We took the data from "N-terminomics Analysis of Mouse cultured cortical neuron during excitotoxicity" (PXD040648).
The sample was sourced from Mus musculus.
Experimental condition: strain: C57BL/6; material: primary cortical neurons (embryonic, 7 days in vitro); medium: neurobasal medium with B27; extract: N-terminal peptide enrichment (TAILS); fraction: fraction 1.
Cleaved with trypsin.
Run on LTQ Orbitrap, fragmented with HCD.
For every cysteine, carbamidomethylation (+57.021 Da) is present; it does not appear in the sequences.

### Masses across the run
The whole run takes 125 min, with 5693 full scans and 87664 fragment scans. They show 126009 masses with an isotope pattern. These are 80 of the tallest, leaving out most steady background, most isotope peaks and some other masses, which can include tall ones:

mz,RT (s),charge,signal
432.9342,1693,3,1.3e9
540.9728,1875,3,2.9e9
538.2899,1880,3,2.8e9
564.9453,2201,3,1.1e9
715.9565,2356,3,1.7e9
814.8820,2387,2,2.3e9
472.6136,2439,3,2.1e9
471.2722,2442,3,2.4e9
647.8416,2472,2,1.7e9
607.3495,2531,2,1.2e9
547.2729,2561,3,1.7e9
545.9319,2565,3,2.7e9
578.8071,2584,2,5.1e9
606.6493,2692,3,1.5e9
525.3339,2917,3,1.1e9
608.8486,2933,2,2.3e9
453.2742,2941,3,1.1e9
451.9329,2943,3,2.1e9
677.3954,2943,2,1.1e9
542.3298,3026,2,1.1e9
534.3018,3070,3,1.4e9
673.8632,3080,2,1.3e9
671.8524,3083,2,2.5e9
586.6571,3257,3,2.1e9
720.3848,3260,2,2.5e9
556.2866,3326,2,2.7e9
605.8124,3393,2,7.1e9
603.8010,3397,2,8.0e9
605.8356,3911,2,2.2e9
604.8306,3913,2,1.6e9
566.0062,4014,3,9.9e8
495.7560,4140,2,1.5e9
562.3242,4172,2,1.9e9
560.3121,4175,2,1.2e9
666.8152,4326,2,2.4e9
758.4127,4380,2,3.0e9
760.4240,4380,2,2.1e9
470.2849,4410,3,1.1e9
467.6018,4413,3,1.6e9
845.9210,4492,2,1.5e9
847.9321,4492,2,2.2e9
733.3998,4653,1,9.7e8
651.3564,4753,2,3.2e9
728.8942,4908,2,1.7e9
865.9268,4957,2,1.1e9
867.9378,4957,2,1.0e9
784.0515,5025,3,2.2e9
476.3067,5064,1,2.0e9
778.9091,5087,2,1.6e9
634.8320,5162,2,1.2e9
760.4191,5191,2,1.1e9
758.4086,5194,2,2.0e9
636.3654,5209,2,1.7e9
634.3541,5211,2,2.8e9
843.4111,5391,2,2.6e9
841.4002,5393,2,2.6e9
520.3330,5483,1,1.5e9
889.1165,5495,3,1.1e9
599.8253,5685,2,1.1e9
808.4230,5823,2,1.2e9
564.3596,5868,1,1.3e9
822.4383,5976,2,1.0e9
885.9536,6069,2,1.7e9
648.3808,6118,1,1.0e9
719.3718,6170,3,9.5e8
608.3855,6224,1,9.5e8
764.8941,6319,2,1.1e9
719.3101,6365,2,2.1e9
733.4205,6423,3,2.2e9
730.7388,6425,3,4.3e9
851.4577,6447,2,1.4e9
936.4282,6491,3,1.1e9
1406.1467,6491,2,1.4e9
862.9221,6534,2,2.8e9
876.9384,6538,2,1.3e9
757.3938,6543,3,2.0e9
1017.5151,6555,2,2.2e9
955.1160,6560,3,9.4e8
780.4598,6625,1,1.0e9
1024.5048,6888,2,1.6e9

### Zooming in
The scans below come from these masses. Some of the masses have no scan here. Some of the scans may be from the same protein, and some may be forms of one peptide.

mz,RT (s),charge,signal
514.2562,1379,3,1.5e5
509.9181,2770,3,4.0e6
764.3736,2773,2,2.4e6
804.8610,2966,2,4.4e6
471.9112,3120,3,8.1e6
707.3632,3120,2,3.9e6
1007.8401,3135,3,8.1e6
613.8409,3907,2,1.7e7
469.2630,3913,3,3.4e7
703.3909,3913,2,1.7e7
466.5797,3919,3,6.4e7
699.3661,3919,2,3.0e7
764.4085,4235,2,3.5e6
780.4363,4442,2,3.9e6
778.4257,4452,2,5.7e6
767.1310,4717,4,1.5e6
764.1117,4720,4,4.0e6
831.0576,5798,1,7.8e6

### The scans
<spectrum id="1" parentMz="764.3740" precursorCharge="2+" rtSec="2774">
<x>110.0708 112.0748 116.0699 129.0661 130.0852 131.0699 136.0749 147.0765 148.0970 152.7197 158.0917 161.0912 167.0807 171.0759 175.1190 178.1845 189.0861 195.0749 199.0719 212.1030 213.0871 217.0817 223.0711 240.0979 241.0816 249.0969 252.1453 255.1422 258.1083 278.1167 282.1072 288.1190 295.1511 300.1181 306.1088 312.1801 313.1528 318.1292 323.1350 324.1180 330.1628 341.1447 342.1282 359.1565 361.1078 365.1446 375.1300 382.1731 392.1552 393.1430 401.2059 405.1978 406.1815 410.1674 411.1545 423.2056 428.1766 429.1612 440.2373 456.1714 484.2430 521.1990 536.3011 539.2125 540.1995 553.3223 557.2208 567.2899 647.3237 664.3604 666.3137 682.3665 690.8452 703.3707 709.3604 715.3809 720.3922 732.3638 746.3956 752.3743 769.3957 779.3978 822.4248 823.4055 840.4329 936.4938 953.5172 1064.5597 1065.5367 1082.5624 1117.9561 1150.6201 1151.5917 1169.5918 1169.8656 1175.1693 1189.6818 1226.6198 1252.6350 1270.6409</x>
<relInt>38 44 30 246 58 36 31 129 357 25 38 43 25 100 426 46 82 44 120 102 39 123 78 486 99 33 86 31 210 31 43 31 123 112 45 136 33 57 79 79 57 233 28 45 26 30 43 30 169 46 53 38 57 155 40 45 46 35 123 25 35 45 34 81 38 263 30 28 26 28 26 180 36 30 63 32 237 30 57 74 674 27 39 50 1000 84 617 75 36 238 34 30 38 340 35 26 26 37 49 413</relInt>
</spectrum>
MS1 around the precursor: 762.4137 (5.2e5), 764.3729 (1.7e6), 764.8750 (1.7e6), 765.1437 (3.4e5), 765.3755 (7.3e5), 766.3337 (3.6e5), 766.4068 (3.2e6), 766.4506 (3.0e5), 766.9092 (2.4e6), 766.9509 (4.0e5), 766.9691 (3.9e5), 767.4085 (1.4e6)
Candidate: EQTSELASELQHR
Assignment confidence: 99%
Assignments: 110.0708 is immonium H; 158.0917 is y1-NH3+; 161.0912 is internal-TS-CO; 171.0759 is internal-TS-H2O; 175.1190 is y1+; 189.0861 is internal-TS; 199.0719 is internal-SE-H2O; 217.0817 is internal-SE; 240.0979 is b2-H2O+; 241.0816 is b2-NH3+; 258.1083 is b2+; 288.1190 is internal-ASE; 295.1511 is y2-NH3+; 300.1181 is internal-TSE-H2O; 312.1801 is y2+; 318.1292 is internal-TSE; 341.1447 is b3-H2O+; 342.1282 is b3-NH3+; 359.1565 is b3+; 401.2059 is internal-SELA; 423.2056 is y3-NH3+; 428.1766 is b4-H2O+; 429.1612 is b4-NH3+; 440.2373 is y3+; 553.3223 is y4+; 557.2208 is b5-H2O+; 682.3665 is y5+; 690.8452 is y12-H2O++; 752.3743 is y6-NH3+; 769.3957 is y6+; 822.4248 is y7-H2O+; 823.4055 is y7-NH3+; 840.4329 is y7+; 936.4938 is y8-NH3+; 953.5172 is y8+; 1065.5367 is y9-NH3+; 1082.5624 is y9+; 1151.5917 is y10-H2O+; 1169.5918 is y10+; 1252.6350 is y11-H2O+; 1270.6409 is y11+

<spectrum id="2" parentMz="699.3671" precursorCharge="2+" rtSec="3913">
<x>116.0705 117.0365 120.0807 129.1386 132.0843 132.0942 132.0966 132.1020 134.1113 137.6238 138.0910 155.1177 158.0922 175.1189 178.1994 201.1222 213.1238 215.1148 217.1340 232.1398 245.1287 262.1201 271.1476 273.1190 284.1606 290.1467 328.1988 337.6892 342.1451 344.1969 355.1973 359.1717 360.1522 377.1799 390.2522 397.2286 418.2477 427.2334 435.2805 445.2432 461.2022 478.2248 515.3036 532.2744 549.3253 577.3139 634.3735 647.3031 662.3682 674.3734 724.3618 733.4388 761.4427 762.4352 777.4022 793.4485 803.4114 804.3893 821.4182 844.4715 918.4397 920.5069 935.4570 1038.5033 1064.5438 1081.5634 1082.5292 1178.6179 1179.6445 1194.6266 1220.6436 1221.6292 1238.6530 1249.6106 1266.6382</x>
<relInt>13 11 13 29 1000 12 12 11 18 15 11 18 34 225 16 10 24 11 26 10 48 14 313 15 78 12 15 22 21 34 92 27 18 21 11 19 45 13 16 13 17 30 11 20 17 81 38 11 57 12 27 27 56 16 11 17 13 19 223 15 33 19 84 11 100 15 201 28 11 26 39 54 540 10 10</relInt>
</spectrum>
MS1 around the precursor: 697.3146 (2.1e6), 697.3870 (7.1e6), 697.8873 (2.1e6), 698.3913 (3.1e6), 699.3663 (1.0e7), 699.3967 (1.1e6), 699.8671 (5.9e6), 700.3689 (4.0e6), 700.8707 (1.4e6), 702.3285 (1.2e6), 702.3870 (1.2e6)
Candidate: [+28.0313]-MK[+28.0313]FNPFVTSDR
Assignment confidence: 90%
Assignments: 120.0807 is immonium F; 132.0843 is a1+; 158.0922 is y1-NH3+; 175.1189 is y1+; 201.1222 is internal-VT; 217.1340 is internal-PF-CO; 245.1287 is internal-PF; 262.1201 is internal-FN; 273.1190 is y2-NH3+; 290.1467 is y2+; 337.6892 is b5++; 344.1969 is internal-PFV; 359.1717 is y3-H2O+; 360.1522 is y3-NH3+; 377.1799 is y3+; 418.2477 is internal-K[+28.0313]FN; 435.2805 is a3+; 445.2432 is internal-PFVT; 461.2022 is y4-NH3+; 478.2248 is y4+; 532.2744 is internal-PFVTS; 549.3253 is a4+; 577.3139 is b4+; 647.3031 is internal-PFVTSD; 674.3734 is b5+; 724.3618 is y6+; 804.3893 is y7-NH3+; 821.4182 is y7+; 918.4397 is y8-NH3+; 920.5069 is b7+; 935.4570 is y8+; 1082.5292 is y9+; 1220.6436 is y10-H2O+; 1221.6292 is y10-NH3+; 1238.6530 is y10+

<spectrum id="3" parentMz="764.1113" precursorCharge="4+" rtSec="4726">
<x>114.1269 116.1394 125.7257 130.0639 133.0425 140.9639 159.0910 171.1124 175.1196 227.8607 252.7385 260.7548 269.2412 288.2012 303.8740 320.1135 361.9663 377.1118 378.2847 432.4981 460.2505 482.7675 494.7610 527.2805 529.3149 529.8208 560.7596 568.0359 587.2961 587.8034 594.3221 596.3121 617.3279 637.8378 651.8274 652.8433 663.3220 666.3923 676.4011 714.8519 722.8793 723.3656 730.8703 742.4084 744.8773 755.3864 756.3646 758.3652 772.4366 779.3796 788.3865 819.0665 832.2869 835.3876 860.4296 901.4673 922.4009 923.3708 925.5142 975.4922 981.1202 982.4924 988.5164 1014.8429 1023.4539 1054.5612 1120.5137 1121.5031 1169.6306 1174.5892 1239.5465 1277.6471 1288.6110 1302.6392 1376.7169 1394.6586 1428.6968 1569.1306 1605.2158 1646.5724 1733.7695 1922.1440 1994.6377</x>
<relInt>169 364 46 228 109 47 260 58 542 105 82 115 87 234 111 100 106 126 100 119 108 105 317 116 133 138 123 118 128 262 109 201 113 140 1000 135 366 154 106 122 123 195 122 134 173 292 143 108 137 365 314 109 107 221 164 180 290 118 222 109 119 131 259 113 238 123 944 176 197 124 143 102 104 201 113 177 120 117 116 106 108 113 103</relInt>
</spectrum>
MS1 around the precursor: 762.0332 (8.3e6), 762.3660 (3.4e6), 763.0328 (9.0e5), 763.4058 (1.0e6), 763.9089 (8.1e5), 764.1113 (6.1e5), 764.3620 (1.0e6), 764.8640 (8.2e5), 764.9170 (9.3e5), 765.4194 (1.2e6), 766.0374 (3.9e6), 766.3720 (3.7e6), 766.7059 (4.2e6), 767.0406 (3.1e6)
Candidate: [+28.0313]-VK[+28.0313]K[+28.0313]SDCGEWQWSVCVPTSGDCGLGTR
Assignment confidence: 40%
Assignments: 133.0425 is immonium C(cam); 159.0910 is immonium W; 171.1124 is internal-GL; 175.1196 is y1+; 494.7610 is b8++; 560.7596 is y11++; 587.8034 is b9++; 651.8274 is b10++; 663.3220 is y6+; 744.8773 is b11++; 779.3796 is b12-H2O++; 788.3865 is b12++; 835.3876 is y8+; 922.4009 is y9+; 988.5164 is b8+; 1023.4539 is y10+; 1120.5137 is y11+; 1174.5892 is b9+; 1302.6392 is b10+; 1733.7695 is y16-H2O+

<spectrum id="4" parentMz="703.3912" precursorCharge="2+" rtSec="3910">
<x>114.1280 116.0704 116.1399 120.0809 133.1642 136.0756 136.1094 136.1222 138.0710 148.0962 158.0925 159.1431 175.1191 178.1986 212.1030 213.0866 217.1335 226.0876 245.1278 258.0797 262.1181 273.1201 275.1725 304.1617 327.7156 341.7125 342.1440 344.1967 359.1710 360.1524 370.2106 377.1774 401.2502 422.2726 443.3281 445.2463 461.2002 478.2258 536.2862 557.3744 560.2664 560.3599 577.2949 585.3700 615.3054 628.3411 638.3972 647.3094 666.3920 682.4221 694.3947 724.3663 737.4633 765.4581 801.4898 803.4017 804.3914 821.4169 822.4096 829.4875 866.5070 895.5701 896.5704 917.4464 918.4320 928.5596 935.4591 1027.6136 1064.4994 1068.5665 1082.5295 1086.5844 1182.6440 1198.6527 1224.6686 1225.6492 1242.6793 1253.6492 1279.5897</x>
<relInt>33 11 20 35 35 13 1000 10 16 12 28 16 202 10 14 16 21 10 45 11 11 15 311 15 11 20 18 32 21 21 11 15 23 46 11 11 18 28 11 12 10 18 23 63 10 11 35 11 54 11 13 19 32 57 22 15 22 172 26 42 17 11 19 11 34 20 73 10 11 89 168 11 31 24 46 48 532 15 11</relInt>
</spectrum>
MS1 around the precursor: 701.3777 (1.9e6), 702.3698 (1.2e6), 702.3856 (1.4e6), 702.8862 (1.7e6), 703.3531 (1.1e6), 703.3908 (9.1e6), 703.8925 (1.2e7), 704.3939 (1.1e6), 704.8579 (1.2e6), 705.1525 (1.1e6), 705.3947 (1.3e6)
Against scan 2, this peptide measures about 8.05 Da heavier. Shared peaks include that scan's y1+, y3+, y4+, y6+, y7+, y8+ and y9+. Moved by the same mass, divided by the ion's charge: that scan's b4+ to 585.3700, b5+ to 682.4221, b5++ to 341.7125, b7+ to 928.5596.
Candidate: [+32.0564]-MK[+32.0564]FNPFVTSDR
Assignment confidence: 90%
Assignments: 120.0809 is immonium F; 136.1094 is a1+; 158.0925 is y1-NH3+; 175.1191 is y1+; 212.1030 is internal-NP; 217.1335 is internal-PF-CO; 245.1278 is internal-PF; 262.1181 is internal-FN; 273.1201 is y2-NH3+; 341.7125 is b5++; 344.1967 is internal-PFV; 359.1710 is y3-H2O+; 360.1524 is y3-NH3+; 377.1774 is y3+; 422.2726 is internal-K[+32.0564]FN; 443.3281 is a3+; 445.2463 is internal-PFVT; 461.2002 is y4-NH3+; 478.2258 is y4+; 557.3744 is a4+; 560.2664 is y5-NH3+; 577.2949 is y5+; 585.3700 is b4+; 682.4221 is b5+; 694.3947 is p-H2O++; 724.3663 is y6+; 801.4898 is a6+; 803.4017 is y7-H2O+; 804.3914 is y7-NH3+; 821.4169 is y7+; 829.4875 is b6+; 917.4464 is y8-H2O+; 918.4320 is y8-NH3+; 928.5596 is b7+; 935.4591 is y8+; 1082.5295 is y9+; 1224.6686 is y10-H2O+; 1225.6492 is y10-NH3+; 1242.6793 is y10+

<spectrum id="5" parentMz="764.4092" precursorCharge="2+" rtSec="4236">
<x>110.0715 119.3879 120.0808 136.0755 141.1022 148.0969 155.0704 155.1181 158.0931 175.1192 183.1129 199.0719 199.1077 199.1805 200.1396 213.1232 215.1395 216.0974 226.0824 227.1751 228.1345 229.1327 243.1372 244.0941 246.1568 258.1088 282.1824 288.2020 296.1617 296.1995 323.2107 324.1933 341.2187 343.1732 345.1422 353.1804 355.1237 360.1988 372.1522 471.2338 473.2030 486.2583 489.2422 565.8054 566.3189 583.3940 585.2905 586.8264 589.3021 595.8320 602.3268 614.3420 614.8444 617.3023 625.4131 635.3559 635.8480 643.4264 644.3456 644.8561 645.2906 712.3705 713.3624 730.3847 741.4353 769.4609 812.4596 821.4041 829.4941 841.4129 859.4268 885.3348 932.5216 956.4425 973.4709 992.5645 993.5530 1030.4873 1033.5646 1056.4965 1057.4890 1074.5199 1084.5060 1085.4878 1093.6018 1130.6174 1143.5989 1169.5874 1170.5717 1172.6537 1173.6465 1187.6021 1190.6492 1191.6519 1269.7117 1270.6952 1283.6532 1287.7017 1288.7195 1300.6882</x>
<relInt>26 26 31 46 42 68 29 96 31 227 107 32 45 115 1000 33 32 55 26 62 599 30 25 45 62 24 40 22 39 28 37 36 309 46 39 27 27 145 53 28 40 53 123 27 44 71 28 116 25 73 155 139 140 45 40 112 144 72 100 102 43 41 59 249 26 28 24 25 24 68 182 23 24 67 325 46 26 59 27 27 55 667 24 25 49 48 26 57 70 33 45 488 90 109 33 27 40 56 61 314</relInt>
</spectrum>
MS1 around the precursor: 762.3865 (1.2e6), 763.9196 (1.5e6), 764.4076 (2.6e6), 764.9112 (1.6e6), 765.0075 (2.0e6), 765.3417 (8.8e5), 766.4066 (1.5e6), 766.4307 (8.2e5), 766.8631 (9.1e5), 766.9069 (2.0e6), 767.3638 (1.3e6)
Candidate: NILLTNEQLENAR
Assignment confidence: 99%
Assignments: 158.0931 is y1-NH3+; 175.1192 is y1+; 199.1805 is internal-IL-CO; 200.1396 is a2+; 215.1395 is internal-LT; 216.0974 is internal-TN; 226.0824 is internal-NE-H2O; 227.1751 is internal-IL; 228.1345 is b2+; 229.1327 is y2-NH3+; 244.0941 is internal-NE; 246.1568 is y2+; 258.1088 is internal-EQ; 323.2107 is b3-H2O+; 324.1933 is b3-NH3+; 341.2187 is b3+; 343.1732 is y3-NH3+; 345.1422 is internal-TNE; 360.1988 is y3+; 372.1522 is internal-NEQ; 471.2338 is y4-H2O+; 473.2030 is internal-TNEQ; 489.2422 is y4+; 602.3268 is y5+; 712.3705 is y6-H2O+; 713.3624 is y6-NH3+; 730.3847 is y6+; 841.4129 is y7-H2O+; 859.4268 is y7+; 956.4425 is y8-NH3+; 973.4709 is y8+; 1057.4890 is y9-NH3+; 1074.5199 is y9+; 1169.5874 is y10-H2O+; 1170.5717 is y10-NH3+; 1187.6021 is y10+; 1283.6532 is y11-NH3+; 1300.6882 is y11+

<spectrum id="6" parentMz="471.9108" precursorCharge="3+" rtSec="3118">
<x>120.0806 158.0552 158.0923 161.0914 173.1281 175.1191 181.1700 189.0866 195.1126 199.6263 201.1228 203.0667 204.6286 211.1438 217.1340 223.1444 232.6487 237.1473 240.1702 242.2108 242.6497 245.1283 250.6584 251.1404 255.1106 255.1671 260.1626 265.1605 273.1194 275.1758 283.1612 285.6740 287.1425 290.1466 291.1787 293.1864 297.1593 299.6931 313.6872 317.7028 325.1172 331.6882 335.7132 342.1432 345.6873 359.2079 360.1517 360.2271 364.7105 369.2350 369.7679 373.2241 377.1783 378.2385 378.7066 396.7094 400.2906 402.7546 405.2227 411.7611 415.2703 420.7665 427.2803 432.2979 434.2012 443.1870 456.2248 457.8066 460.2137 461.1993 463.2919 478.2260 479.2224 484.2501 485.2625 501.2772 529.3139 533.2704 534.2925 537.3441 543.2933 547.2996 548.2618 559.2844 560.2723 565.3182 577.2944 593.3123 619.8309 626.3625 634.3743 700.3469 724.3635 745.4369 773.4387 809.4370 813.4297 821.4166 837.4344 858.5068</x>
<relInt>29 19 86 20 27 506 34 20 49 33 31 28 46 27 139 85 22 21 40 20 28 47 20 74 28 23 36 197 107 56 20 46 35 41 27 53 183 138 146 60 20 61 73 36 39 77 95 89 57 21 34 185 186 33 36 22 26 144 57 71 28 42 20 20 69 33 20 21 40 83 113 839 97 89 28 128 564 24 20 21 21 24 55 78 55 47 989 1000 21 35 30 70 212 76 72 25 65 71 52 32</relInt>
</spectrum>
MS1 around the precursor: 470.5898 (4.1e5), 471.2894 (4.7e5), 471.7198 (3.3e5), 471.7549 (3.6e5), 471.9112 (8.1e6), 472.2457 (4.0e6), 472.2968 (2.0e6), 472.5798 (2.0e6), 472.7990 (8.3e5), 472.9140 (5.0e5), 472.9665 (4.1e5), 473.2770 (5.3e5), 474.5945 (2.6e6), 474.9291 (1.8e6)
Against scan 2, the neutral mass is about 15.99 Da heavier. Recurring here: that scan's y1+, y2+, y3+, y4+, y6+ and y7+. Moved by the same mass, divided by the ion's charge: scan 2's b4+ to 593.3123, b5++ to 345.6873.
Candidate: [+28.0313]-M[+15.9949]K[+28.0313]FNPFVTSDR
Assignment confidence: 90%
Assignments: 120.0806 is immonium F; 158.0923 is y1-NH3+; 161.0914 is internal-TS-CO; 173.1281 is internal-VT-CO; 175.1191 is y1+; 189.0866 is internal-TS; 201.1228 is internal-VT; 203.0667 is internal-SD; 217.1340 is internal-PF-CO; 245.1283 is internal-PF; 273.1194 is y2-NH3+; 290.1466 is y2+; 297.1593 is b4++; 345.6873 is b5++; 360.1517 is y3-NH3+; 377.1783 is y3+; 415.2703 is b3-CH4SO+; 460.2137 is y4-H2O+; 461.1993 is y4-NH3+; 478.2260 is y4+; 529.3139 is b4-CH4SO+; 559.2844 is y5-H2O+; 560.2723 is y5-NH3+; 565.3182 is a4+; 577.2944 is y5+; 593.3123 is b4+; 619.8309 is y10++; 626.3625 is b5-CH4SO+; 724.3635 is y6+; 773.4387 is b6-CH4SO+; 809.4370 is a6+; 821.4166 is y7+; 837.4344 is b6+

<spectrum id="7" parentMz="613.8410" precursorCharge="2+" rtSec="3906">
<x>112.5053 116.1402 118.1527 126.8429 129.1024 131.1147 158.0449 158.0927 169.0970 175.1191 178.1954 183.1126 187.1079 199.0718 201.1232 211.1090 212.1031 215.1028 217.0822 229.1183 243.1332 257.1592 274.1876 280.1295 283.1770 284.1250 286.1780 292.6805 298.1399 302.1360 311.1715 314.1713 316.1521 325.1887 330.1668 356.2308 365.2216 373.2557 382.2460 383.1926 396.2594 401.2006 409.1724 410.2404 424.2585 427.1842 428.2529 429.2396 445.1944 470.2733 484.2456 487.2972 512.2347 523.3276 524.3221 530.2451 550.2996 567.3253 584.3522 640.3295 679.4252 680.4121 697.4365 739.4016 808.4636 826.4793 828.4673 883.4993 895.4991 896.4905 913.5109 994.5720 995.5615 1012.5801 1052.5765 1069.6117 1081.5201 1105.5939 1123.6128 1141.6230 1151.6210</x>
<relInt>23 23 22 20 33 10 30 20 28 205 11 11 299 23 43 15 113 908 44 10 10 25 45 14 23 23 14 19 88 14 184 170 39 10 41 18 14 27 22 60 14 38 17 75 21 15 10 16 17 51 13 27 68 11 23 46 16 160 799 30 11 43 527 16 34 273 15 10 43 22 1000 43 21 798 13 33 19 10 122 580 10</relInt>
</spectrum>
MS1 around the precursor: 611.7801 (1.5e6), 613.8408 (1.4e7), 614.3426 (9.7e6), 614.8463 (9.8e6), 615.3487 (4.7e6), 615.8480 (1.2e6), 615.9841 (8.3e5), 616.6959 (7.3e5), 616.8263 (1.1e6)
Candidate: AE[+14.0157]VSELPNVVR
Assignment confidence: 80%
Assignments: 158.0927 is y1-NH3+; 175.1191 is y1+; 187.1079 is a2+; 199.0718 is internal-SE-H2O; 212.1031 is internal-PN; 215.1028 is b2+; 217.0822 is internal-SE; 243.1332 is internal-E[+14.0157]V; 257.1592 is y2-NH3+; 274.1876 is y2+; 286.1780 is a3+; 292.6805 is y5++; 298.1399 is internal-VSE-H2O; 311.1715 is internal-PNV; 314.1713 is b3+; 316.1521 is internal-VSE; 325.1887 is internal-LPN; 330.1668 is internal-E[+14.0157]VS; 356.2308 is y3-NH3+; 373.2557 is y3+; 383.1926 is b4-H2O+; 401.2006 is b4+; 410.2404 is internal-PNVV; 424.2585 is internal-LPNV; 470.2733 is y4-NH3+; 487.2972 is y4+; 512.2347 is b5-H2O+; 530.2451 is b5+; 567.3253 is y5-NH3+; 584.3522 is y5+; 680.4121 is y6-NH3+; 697.4365 is y6+; 808.4636 is y7-H2O+; 826.4793 is y7+; 895.4991 is y8-H2O+; 896.4905 is y8-NH3+; 913.5109 is y8+; 994.5720 is y9-H2O+; 995.5615 is y9-NH3+; 1012.5801 is y9+

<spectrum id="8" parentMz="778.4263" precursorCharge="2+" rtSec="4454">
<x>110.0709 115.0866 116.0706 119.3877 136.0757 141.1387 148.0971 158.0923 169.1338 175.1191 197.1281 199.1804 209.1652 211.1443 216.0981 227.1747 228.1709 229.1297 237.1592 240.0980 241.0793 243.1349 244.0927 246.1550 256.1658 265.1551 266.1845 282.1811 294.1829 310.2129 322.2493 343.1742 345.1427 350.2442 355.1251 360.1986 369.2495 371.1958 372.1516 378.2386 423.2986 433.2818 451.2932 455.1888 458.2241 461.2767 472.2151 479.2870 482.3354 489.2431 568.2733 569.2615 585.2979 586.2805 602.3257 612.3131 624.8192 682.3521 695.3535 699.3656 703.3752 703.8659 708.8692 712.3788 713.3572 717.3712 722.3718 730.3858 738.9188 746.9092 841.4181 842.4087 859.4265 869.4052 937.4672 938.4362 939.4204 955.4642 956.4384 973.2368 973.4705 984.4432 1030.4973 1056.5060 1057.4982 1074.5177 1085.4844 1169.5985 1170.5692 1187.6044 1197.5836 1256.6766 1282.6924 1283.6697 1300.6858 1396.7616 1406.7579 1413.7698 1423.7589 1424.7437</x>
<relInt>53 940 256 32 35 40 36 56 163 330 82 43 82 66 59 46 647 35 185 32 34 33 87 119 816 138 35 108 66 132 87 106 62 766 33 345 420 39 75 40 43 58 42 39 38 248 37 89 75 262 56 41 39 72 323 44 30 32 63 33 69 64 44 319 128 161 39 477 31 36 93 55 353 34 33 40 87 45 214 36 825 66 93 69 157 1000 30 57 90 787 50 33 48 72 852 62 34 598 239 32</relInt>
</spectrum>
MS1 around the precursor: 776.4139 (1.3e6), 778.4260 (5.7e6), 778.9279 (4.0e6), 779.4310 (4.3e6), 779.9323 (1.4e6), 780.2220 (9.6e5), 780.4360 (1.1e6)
Against scan 5, this peptide measures about 28.03 Da heavier. The peaks in common include that scan's y4+, y5+, y6+, y7+, y8+, y9+, y10+ and y11+. Moved by the same mass: that scan's b2+ to 256.1658, b3+ to 369.2495.
Candidate: [+28.0313]-NILLTNEQLENAR
Assignment confidence: 90%
Assignments: 115.0866 is a1+; 158.0923 is y1-NH3+; 175.1191 is y1+; 199.1804 is internal-IL-CO; 216.0981 is internal-TN; 227.1747 is internal-IL; 228.1709 is a2+; 229.1297 is y2-NH3+; 243.1349 is internal-LE; 244.0927 is internal-NE; 246.1550 is y2+; 256.1658 is b2+; 343.1742 is y3-NH3+; 345.1427 is internal-TNE; 360.1986 is y3+; 369.2495 is b3+; 371.1958 is internal-EQL; 372.1516 is internal-NEQ; 458.2241 is internal-LTNE; 472.2151 is y4-NH3+; 482.3354 is b4+; 489.2431 is y4+; 585.2979 is y5-NH3+; 602.3257 is y5+; 712.3788 is y6-H2O+; 713.3572 is y6-NH3+; 730.3858 is y6+; 841.4181 is y7-H2O+; 842.4087 is y7-NH3+; 859.4265 is y7+; 955.4642 is y8-H2O+; 956.4384 is y8-NH3+; 973.4705 is y8+; 1056.5060 is y9-H2O+; 1057.4982 is y9-NH3+; 1074.5177 is y9+; 1169.5985 is y10-H2O+; 1170.5692 is y10-NH3+; 1187.6044 is y10+; 1283.6697 is y11-NH3+; 1300.6858 is y11+; 1413.7698 is y12+

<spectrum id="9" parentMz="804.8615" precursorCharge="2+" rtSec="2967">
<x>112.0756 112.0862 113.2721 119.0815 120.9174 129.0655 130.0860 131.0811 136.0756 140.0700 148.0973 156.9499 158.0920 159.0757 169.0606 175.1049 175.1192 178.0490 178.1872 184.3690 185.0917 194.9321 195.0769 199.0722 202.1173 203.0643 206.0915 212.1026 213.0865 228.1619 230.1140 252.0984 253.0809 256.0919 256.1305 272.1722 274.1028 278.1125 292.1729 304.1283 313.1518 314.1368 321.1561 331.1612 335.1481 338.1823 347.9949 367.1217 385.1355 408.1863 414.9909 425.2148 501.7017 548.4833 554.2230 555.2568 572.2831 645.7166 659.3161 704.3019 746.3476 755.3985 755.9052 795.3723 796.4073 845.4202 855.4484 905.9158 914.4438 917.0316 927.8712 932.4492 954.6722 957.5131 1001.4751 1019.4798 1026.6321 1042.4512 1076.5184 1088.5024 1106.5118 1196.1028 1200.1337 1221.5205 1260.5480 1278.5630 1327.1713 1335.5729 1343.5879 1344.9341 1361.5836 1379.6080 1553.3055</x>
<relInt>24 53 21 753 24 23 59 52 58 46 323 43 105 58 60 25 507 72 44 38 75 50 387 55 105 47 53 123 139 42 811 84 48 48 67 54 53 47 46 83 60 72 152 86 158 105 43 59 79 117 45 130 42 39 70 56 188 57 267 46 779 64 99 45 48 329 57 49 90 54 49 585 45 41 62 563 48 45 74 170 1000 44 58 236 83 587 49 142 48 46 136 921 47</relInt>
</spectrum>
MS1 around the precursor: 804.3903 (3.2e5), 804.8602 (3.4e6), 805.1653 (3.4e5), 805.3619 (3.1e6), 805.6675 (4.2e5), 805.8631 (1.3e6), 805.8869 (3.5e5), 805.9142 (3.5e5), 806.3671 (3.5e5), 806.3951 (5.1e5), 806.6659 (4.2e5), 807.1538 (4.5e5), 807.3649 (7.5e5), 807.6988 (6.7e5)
Candidate: TQTGDSSSVSSFSYR
Assignment confidence: 99%
Assignments: 112.0862 is immonium R-NH3; 131.0811 is internal-TG-CO; 136.0756 is immonium Y; 158.0920 is y1-NH3+; 159.0757 is internal-TG; 175.1192 is y1+; 202.1173 is a2+; 203.0643 is internal-DS; 212.1026 is b2-H2O+; 213.0865 is b2-NH3+; 230.1140 is b2+; 256.0919 is internal-TGD-H2O; 274.1028 is internal-TGD; 313.1518 is b3-H2O+; 314.1368 is b3-NH3+; 321.1561 is y2-NH3+; 331.1612 is b3+; 338.1823 is y2+; 408.1863 is y3-NH3+; 425.2148 is y3+; 555.2568 is y4-NH3+; 572.2831 is y4+; 659.3161 is y5+; 746.3476 is y6+; 845.4202 is y7+; 914.4438 is y8-H2O+; 932.4492 is y8+; 1001.4751 is y9-H2O+; 1019.4798 is y9+; 1088.5024 is y10-H2O+; 1106.5118 is y10+; 1260.5480 is y12-H2O+; 1278.5630 is y12+; 1379.6080 is y13+

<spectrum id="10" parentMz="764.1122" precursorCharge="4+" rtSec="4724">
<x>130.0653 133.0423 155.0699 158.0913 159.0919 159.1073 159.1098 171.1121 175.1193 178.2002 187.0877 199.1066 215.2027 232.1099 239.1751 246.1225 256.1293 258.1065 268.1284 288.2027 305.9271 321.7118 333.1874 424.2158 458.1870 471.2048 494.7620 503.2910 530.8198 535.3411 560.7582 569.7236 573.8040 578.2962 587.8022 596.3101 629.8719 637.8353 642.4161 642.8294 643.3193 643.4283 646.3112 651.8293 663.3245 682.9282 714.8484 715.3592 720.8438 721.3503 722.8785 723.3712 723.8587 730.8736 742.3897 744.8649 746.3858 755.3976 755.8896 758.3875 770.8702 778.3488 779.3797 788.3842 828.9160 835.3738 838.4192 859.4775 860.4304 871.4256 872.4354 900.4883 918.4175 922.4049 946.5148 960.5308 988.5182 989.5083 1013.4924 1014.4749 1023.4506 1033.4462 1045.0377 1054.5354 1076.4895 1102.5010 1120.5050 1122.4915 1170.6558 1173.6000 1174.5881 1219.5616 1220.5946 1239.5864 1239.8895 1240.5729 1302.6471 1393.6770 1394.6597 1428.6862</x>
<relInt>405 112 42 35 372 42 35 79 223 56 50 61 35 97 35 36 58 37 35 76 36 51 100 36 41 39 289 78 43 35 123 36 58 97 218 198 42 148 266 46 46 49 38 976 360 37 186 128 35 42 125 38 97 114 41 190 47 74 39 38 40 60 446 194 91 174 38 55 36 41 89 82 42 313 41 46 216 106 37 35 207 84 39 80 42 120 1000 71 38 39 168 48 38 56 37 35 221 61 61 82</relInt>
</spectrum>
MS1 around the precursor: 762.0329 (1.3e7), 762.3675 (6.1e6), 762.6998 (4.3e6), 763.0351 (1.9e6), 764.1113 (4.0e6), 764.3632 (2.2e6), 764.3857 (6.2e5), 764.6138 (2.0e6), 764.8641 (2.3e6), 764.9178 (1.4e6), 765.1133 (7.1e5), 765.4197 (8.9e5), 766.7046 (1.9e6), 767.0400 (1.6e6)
Candidate: [+28.0313]-VK[+28.0313]K[+28.0313]SDCGEWQWSVCVPTSGDCGLGTR
Assignment confidence: 90%
Assignments: 133.0423 is immonium C(cam); 158.0913 is y1-NH3+; 159.0919 is immonium W; 171.1121 is internal-GL; 175.1193 is y1+; 199.1066 is internal-PT; 321.7118 is b5++; 333.1874 is y3+; 458.1870 is internal-PTSGD; 494.7620 is b8++; 503.2910 is y5+; 560.7582 is y11++; 587.8022 is b9++; 642.4161 is b5+; 642.8294 is b10-H2O++; 643.3193 is b10-NH3++; 651.8293 is b10++; 663.3245 is y6+; 744.8649 is b11++; 778.3488 is y7+; 779.3797 is b12-H2O++; 788.3842 is b12++; 828.9160 is b13-H2O++; 835.3738 is y8+; 859.4775 is b7+; 922.4049 is y9+; 988.5182 is b8+; 1023.4506 is y10+; 1033.4462 is y18++; 1102.5010 is y11-H2O+; 1120.5050 is y11+; 1174.5881 is b9+; 1219.5616 is y12+; 1302.6471 is b10+

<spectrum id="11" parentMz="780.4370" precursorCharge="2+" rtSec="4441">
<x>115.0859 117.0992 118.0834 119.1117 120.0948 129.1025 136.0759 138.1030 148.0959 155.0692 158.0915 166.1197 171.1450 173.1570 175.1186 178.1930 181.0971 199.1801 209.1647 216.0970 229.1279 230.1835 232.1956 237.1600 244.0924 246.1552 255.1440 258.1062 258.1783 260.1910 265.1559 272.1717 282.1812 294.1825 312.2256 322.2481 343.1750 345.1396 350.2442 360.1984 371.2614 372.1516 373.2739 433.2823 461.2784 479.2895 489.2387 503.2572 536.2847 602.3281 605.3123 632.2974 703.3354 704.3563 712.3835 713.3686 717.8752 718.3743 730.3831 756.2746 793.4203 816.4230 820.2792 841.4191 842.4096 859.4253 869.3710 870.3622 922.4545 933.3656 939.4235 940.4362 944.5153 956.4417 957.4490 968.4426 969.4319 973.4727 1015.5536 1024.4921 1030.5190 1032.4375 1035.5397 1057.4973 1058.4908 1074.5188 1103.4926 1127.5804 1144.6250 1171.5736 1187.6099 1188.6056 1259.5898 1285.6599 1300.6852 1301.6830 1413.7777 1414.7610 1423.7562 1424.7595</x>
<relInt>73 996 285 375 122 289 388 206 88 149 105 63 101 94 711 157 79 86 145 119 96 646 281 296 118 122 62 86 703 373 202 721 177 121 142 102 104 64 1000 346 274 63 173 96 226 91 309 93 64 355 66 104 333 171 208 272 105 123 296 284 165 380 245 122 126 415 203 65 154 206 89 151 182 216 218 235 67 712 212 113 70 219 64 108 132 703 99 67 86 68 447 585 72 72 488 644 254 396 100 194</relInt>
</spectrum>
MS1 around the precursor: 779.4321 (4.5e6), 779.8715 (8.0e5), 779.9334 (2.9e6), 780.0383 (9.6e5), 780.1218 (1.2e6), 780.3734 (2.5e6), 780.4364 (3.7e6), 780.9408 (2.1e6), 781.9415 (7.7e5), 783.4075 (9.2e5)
Relative to scan 5, this peptide measures about 32.06 Da heavier. Recurring here: scan 5's y4+, y5+, y6+, y7+, y8+, y9+, y10+ and y11+. Moved by the same mass: scan 5's b2+ to 260.1910, b3+ to 373.2739.
Candidate: [+32.0564]-NILLTNEQLENAR
Assignment confidence: 90%
Assignments: 119.1117 is a1+; 158.0915 is y1-NH3+; 175.1186 is y1+; 229.1279 is y2-NH3+; 232.1956 is a2+; 246.1552 is y2+; 260.1910 is b2+; 343.1750 is y3-NH3+; 345.1396 is internal-TNE; 360.1984 is y3+; 372.1516 is internal-NEQ; 373.2739 is b3+; 489.2387 is y4+; 602.3281 is y5+; 712.3835 is y6-H2O+; 730.3831 is y6+; 841.4191 is y7-H2O+; 842.4096 is y7-NH3+; 859.4253 is y7+; 956.4417 is y8-NH3+; 957.4490 is y8-NH3+ isotope; 973.4727 is y8+; 1057.4973 is y9-NH3+; 1074.5188 is y9+; 1187.6099 is y10+; 1188.6056 is y10+ isotope; 1300.6852 is y11+; 1301.6830 is y11+ isotope; 1413.7777 is y12+

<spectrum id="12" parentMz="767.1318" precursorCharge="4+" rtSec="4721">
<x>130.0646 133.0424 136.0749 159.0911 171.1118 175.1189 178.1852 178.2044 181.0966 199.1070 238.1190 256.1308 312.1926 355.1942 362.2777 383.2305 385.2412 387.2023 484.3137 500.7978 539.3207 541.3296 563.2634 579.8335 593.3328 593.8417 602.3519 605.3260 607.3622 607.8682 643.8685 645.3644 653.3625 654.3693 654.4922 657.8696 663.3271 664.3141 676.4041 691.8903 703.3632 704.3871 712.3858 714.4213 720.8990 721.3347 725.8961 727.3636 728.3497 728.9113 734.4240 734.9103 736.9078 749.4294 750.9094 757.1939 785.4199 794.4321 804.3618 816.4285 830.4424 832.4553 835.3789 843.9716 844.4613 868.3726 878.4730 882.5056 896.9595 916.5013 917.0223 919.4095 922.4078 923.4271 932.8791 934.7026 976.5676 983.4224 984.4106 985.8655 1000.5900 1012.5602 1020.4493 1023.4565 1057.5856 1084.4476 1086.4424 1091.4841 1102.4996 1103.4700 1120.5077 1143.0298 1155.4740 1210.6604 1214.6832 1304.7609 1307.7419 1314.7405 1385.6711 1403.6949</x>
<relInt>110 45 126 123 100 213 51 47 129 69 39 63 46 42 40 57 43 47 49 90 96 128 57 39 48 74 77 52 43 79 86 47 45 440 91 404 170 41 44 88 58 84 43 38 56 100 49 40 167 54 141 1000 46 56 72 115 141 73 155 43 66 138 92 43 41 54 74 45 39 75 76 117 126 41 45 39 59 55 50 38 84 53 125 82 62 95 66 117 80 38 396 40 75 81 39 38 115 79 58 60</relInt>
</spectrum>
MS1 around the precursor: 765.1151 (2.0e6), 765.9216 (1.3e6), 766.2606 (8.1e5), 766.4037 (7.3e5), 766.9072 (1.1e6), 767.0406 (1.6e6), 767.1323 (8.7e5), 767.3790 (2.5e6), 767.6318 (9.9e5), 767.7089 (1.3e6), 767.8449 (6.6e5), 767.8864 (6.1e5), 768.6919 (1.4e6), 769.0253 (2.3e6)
Against scan 10, this peptide measures about 12.08 Da heavier. Recurring here: scan 10's y1+, y6+, y8+, y9+, y10+ and y11+. Moved by the same mass, divided by the ion's charge: that scan's b5+ to 654.4922, b8+ to 1000.5900, b8++ to 500.7978, b9++ to 593.8417, b10+ to 1314.7405.
Candidate: [+32.0564]-VK[+32.0564]K[+32.0564]SDCGEWQWSVCVPTSGDCGLGTR
Assignment confidence: 90%
Assignments: 133.0424 is immonium C(cam); 159.0911 is immonium W; 175.1189 is y1+; 500.7978 is b8++; 593.8417 is b9++; 654.4922 is b5+; 657.8696 is b10++; 663.3271 is y6+; 750.9094 is b11++; 785.4199 is b12-H2O++; 794.4321 is b12++; 835.3789 is y8+; 843.9716 is b13++; 922.4078 is y9+; 1000.5900 is b8+; 1023.4565 is y10+; 1102.4996 is y11-H2O+; 1103.4700 is y11-NH3+; 1120.5077 is y11+; 1314.7405 is b10+

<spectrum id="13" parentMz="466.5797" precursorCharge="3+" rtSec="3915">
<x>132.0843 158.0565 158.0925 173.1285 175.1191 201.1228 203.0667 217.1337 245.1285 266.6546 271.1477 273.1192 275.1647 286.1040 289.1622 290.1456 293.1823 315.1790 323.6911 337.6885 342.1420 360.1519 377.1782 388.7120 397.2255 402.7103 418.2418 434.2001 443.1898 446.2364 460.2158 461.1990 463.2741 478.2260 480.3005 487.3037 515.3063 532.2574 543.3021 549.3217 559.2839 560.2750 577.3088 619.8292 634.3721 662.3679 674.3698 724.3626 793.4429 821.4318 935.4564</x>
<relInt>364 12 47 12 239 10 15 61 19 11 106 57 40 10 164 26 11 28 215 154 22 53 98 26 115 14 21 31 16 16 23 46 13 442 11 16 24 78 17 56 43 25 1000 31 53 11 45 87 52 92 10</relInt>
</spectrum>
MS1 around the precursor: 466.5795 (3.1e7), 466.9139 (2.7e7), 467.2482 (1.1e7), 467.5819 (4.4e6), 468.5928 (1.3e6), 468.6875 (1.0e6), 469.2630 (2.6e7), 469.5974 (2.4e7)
The same neutral mass as scan 2, in a different charge state and at about the same time. Recurring here: that scan's b5+, b5++, y1+, y2+, y3+, y4+, y6+ and y8+.
Candidate: [+28.0313]-MK[+28.0313]FNPFVTSDR
Assignment confidence: 90%
Assignments: 132.0843 is a1+; 158.0925 is y1-NH3+; 173.1285 is internal-VT-CO; 175.1191 is y1+; 201.1228 is internal-VT; 203.0667 is internal-SD; 217.1337 is internal-PF-CO; 245.1285 is internal-PF; 273.1192 is y2-NH3+; 289.1622 is b4++; 290.1456 is y2+; 337.6885 is b5++; 360.1519 is y3-NH3+; 377.1782 is y3+; 402.7103 is b6-NH3++; 418.2418 is internal-K[+28.0313]FN; 460.2158 is y4-H2O+; 461.1990 is y4-NH3+; 463.2741 is b3+; 478.2260 is y4+; 559.2839 is y5-H2O+; 619.8292 is y10++; 674.3698 is b5+; 724.3626 is y6+; 793.4429 is a6+; 821.4318 is b6+; 935.4564 is y8+

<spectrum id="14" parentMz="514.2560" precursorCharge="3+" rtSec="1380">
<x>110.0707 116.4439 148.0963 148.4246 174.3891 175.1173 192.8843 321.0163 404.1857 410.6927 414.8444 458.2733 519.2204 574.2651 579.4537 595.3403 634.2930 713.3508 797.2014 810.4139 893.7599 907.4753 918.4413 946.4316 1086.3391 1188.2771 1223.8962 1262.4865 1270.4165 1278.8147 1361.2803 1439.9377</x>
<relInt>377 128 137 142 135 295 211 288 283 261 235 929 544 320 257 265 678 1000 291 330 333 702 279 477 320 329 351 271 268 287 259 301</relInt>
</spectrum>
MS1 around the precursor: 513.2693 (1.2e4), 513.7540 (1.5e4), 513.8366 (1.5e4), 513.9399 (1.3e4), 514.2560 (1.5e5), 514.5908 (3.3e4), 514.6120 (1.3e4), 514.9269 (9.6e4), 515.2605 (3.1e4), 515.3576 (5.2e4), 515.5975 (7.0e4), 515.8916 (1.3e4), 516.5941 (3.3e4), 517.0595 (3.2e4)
Candidate: [+28.0313]-SCSK[+28.0313]DPSGAHPSVR
Assignment confidence: 40%
Assignments: 110.0707 is immonium H; 175.1173 is y1+; 458.2733 is y4+; 519.2204 is internal-CSK[+28.0313]D; 595.3403 is y5+; 634.2930 is b5+; 713.3508 is y13++; 810.4139 is y8+; 907.4753 is y9+; 918.4413 is a9+; 946.4316 is b9+

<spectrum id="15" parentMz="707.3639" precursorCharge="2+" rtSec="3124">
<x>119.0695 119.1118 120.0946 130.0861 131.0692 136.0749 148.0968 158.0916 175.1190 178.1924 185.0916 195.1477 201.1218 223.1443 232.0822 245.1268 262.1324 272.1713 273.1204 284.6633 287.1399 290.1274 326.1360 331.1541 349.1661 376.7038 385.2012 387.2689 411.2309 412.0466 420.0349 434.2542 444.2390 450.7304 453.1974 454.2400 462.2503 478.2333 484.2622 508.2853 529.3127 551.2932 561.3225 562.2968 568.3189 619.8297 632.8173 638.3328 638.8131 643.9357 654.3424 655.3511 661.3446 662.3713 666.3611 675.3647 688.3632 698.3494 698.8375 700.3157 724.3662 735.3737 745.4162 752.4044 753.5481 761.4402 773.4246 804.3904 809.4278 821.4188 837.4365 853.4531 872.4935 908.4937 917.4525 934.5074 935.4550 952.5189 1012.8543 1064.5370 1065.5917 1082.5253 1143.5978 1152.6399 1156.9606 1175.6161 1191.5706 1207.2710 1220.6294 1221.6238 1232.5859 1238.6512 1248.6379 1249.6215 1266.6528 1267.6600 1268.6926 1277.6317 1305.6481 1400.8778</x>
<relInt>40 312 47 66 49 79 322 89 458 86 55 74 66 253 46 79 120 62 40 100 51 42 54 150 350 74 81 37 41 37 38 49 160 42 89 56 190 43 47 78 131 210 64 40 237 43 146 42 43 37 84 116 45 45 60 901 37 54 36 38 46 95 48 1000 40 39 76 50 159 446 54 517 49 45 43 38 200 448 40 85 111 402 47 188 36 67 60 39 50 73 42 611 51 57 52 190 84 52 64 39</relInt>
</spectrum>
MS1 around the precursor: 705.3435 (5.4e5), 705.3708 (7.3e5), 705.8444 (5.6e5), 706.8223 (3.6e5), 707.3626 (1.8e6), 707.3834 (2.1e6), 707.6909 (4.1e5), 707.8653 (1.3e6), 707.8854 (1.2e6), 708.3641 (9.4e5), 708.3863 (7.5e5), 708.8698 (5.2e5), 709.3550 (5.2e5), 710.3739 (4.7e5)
The same neutral mass as scan 6, in a different charge state and at about the same time. Shared peaks include that scan's b6+, y1+, y4+, y6+, y7+ and y10++.
Candidate: [+28.0313]-M[+15.9949]K[+28.0313]FNPFVTSDR
Assignment confidence: 90%
Assignments: 158.0916 is y1-NH3+; 175.1190 is y1+; 273.1204 is y2-NH3+; 462.2503 is b3-NH3+; 478.2333 is y4+; 529.3127 is b4-CH4SO+; 619.8297 is y10++; 675.3647 is p-CH4SO++; 698.3494 is p-H2O++; 698.8375 is p-NH3++; 724.3662 is y6+; 804.3904 is y7-NH3+; 821.4188 is y7+; 837.4365 is b6+; 917.4525 is y8-H2O+; 935.4550 is y8+; 1064.5370 is y9-H2O+; 1082.5253 is y9+; 1175.6161 is b10-CH4SO+; 1220.6294 is y10-H2O+; 1221.6238 is y10-NH3+; 1238.6512 is y10+

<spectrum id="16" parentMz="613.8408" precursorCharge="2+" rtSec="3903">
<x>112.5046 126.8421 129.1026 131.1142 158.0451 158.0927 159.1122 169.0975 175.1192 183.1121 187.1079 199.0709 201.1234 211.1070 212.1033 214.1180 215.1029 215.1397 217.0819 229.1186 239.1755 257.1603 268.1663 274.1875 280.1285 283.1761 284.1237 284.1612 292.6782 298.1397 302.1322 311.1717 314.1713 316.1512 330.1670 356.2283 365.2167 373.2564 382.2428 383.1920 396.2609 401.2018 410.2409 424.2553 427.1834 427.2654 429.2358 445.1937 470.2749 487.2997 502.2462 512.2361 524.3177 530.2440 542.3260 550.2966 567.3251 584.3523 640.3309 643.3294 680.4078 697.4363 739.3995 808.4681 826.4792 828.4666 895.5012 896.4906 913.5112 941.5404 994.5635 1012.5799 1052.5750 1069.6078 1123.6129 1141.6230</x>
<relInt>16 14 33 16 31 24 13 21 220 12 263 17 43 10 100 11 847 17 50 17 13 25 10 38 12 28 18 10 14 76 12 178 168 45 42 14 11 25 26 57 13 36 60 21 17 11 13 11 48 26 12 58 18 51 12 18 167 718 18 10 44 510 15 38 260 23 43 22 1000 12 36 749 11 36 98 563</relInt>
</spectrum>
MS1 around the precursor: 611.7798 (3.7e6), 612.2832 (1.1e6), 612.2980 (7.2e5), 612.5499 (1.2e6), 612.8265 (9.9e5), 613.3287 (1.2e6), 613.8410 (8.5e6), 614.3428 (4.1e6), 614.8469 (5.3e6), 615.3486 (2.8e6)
Candidate: AE[+14.0157]VSELPNVVR
Assignment confidence: 75%
Assignments: 158.0927 is y1-NH3+; 175.1192 is y1+; 187.1079 is a2+; 199.0709 is internal-SE-H2O; 212.1033 is internal-PN; 214.1180 is internal-NV; 215.1029 is b2+; 217.0819 is internal-SE; 257.1603 is y2-NH3+; 274.1875 is y2+; 292.6782 is y5++; 298.1397 is internal-VSE-H2O; 311.1717 is internal-PNV; 314.1713 is b3+; 316.1512 is internal-VSE; 330.1670 is internal-E[+14.0157]VS; 356.2283 is y3-NH3+; 373.2564 is y3+; 383.1920 is b4-H2O+; 401.2018 is b4+; 410.2409 is internal-PNVV; 424.2553 is internal-LPNV; 429.2358 is internal-VSEL; 470.2749 is y4-NH3+; 487.2997 is y4+; 512.2361 is b5-H2O+; 530.2440 is b5+; 567.3251 is y5-NH3+; 584.3523 is y5+; 643.3294 is b6+; 680.4078 is y6-NH3+; 697.4363 is y6+; 808.4681 is y7-H2O+; 826.4792 is y7+; 895.5012 is y8-H2O+; 896.4906 is y8-NH3+; 913.5112 is y8+; 994.5635 is y9-H2O+; 1012.5799 is y9+

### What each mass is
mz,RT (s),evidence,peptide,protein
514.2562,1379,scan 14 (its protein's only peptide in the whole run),[+28.0313]-SCSK[+28.0313]DPSGAHPSVR (only a guess),"Khdrbs1, if the peptide is right (rests on one peptide)"
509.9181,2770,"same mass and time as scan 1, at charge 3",EQTSELASELQHR,Gripap1
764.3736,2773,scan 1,EQTSELASELQHR,Gripap1
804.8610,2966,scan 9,TQTGDSSSVSSFSYR,Gripap1
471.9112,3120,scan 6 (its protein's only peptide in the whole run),[+28.0313]-M[+15.9949]K[+28.0313]FNPFVTSDR,Rpl26 (rests on one peptide)
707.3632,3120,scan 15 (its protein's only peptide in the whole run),[+28.0313]-M[+15.9949]K[+28.0313]FNPFVTSDR,Rpl26 (rests on one peptide)
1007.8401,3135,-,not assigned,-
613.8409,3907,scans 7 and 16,AE[+14.0157]VSELPNVVR (uncertain),"Gars1, if the peptide is right"
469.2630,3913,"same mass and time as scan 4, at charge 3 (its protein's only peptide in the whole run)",[+32.0564]-MK[+32.0564]FNPFVTSDR,Rpl26 (rests on one peptide)
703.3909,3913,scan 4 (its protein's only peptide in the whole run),[+32.0564]-MK[+32.0564]FNPFVTSDR,Rpl26 (rests on one peptide)
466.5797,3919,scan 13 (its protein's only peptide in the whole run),[+28.0313]-MK[+28.0313]FNPFVTSDR,Rpl26 (rests on one peptide)
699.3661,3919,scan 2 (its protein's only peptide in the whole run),[+28.0313]-MK[+28.0313]FNPFVTSDR,Rpl26 (rests on one peptide)
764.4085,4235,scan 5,NILLTNEQLENAR,Sfxn1
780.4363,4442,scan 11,[+32.0564]-NILLTNEQLENAR,Sfxn1
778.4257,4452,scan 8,[+28.0313]-NILLTNEQLENAR,Sfxn1
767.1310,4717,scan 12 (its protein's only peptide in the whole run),[+32.0564]-VK[+32.0564]K[+32.0564]SDCGEWQWSVCVPTSGDCGLGTR,Ptn (rests on one peptide)
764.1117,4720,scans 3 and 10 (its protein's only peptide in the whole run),[+28.0313]-VK[+28.0313]K[+28.0313]SDCGEWQWSVCVPTSGDCGLGTR,Ptn (rests on one peptide)
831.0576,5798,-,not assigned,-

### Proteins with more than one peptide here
- Scans 1 and 9: 2 peptides of GRIP1-associated protein 1 (Gripap1, Q8VD04). These scans cover residues 326-338 and 624-638 of its 806 residues.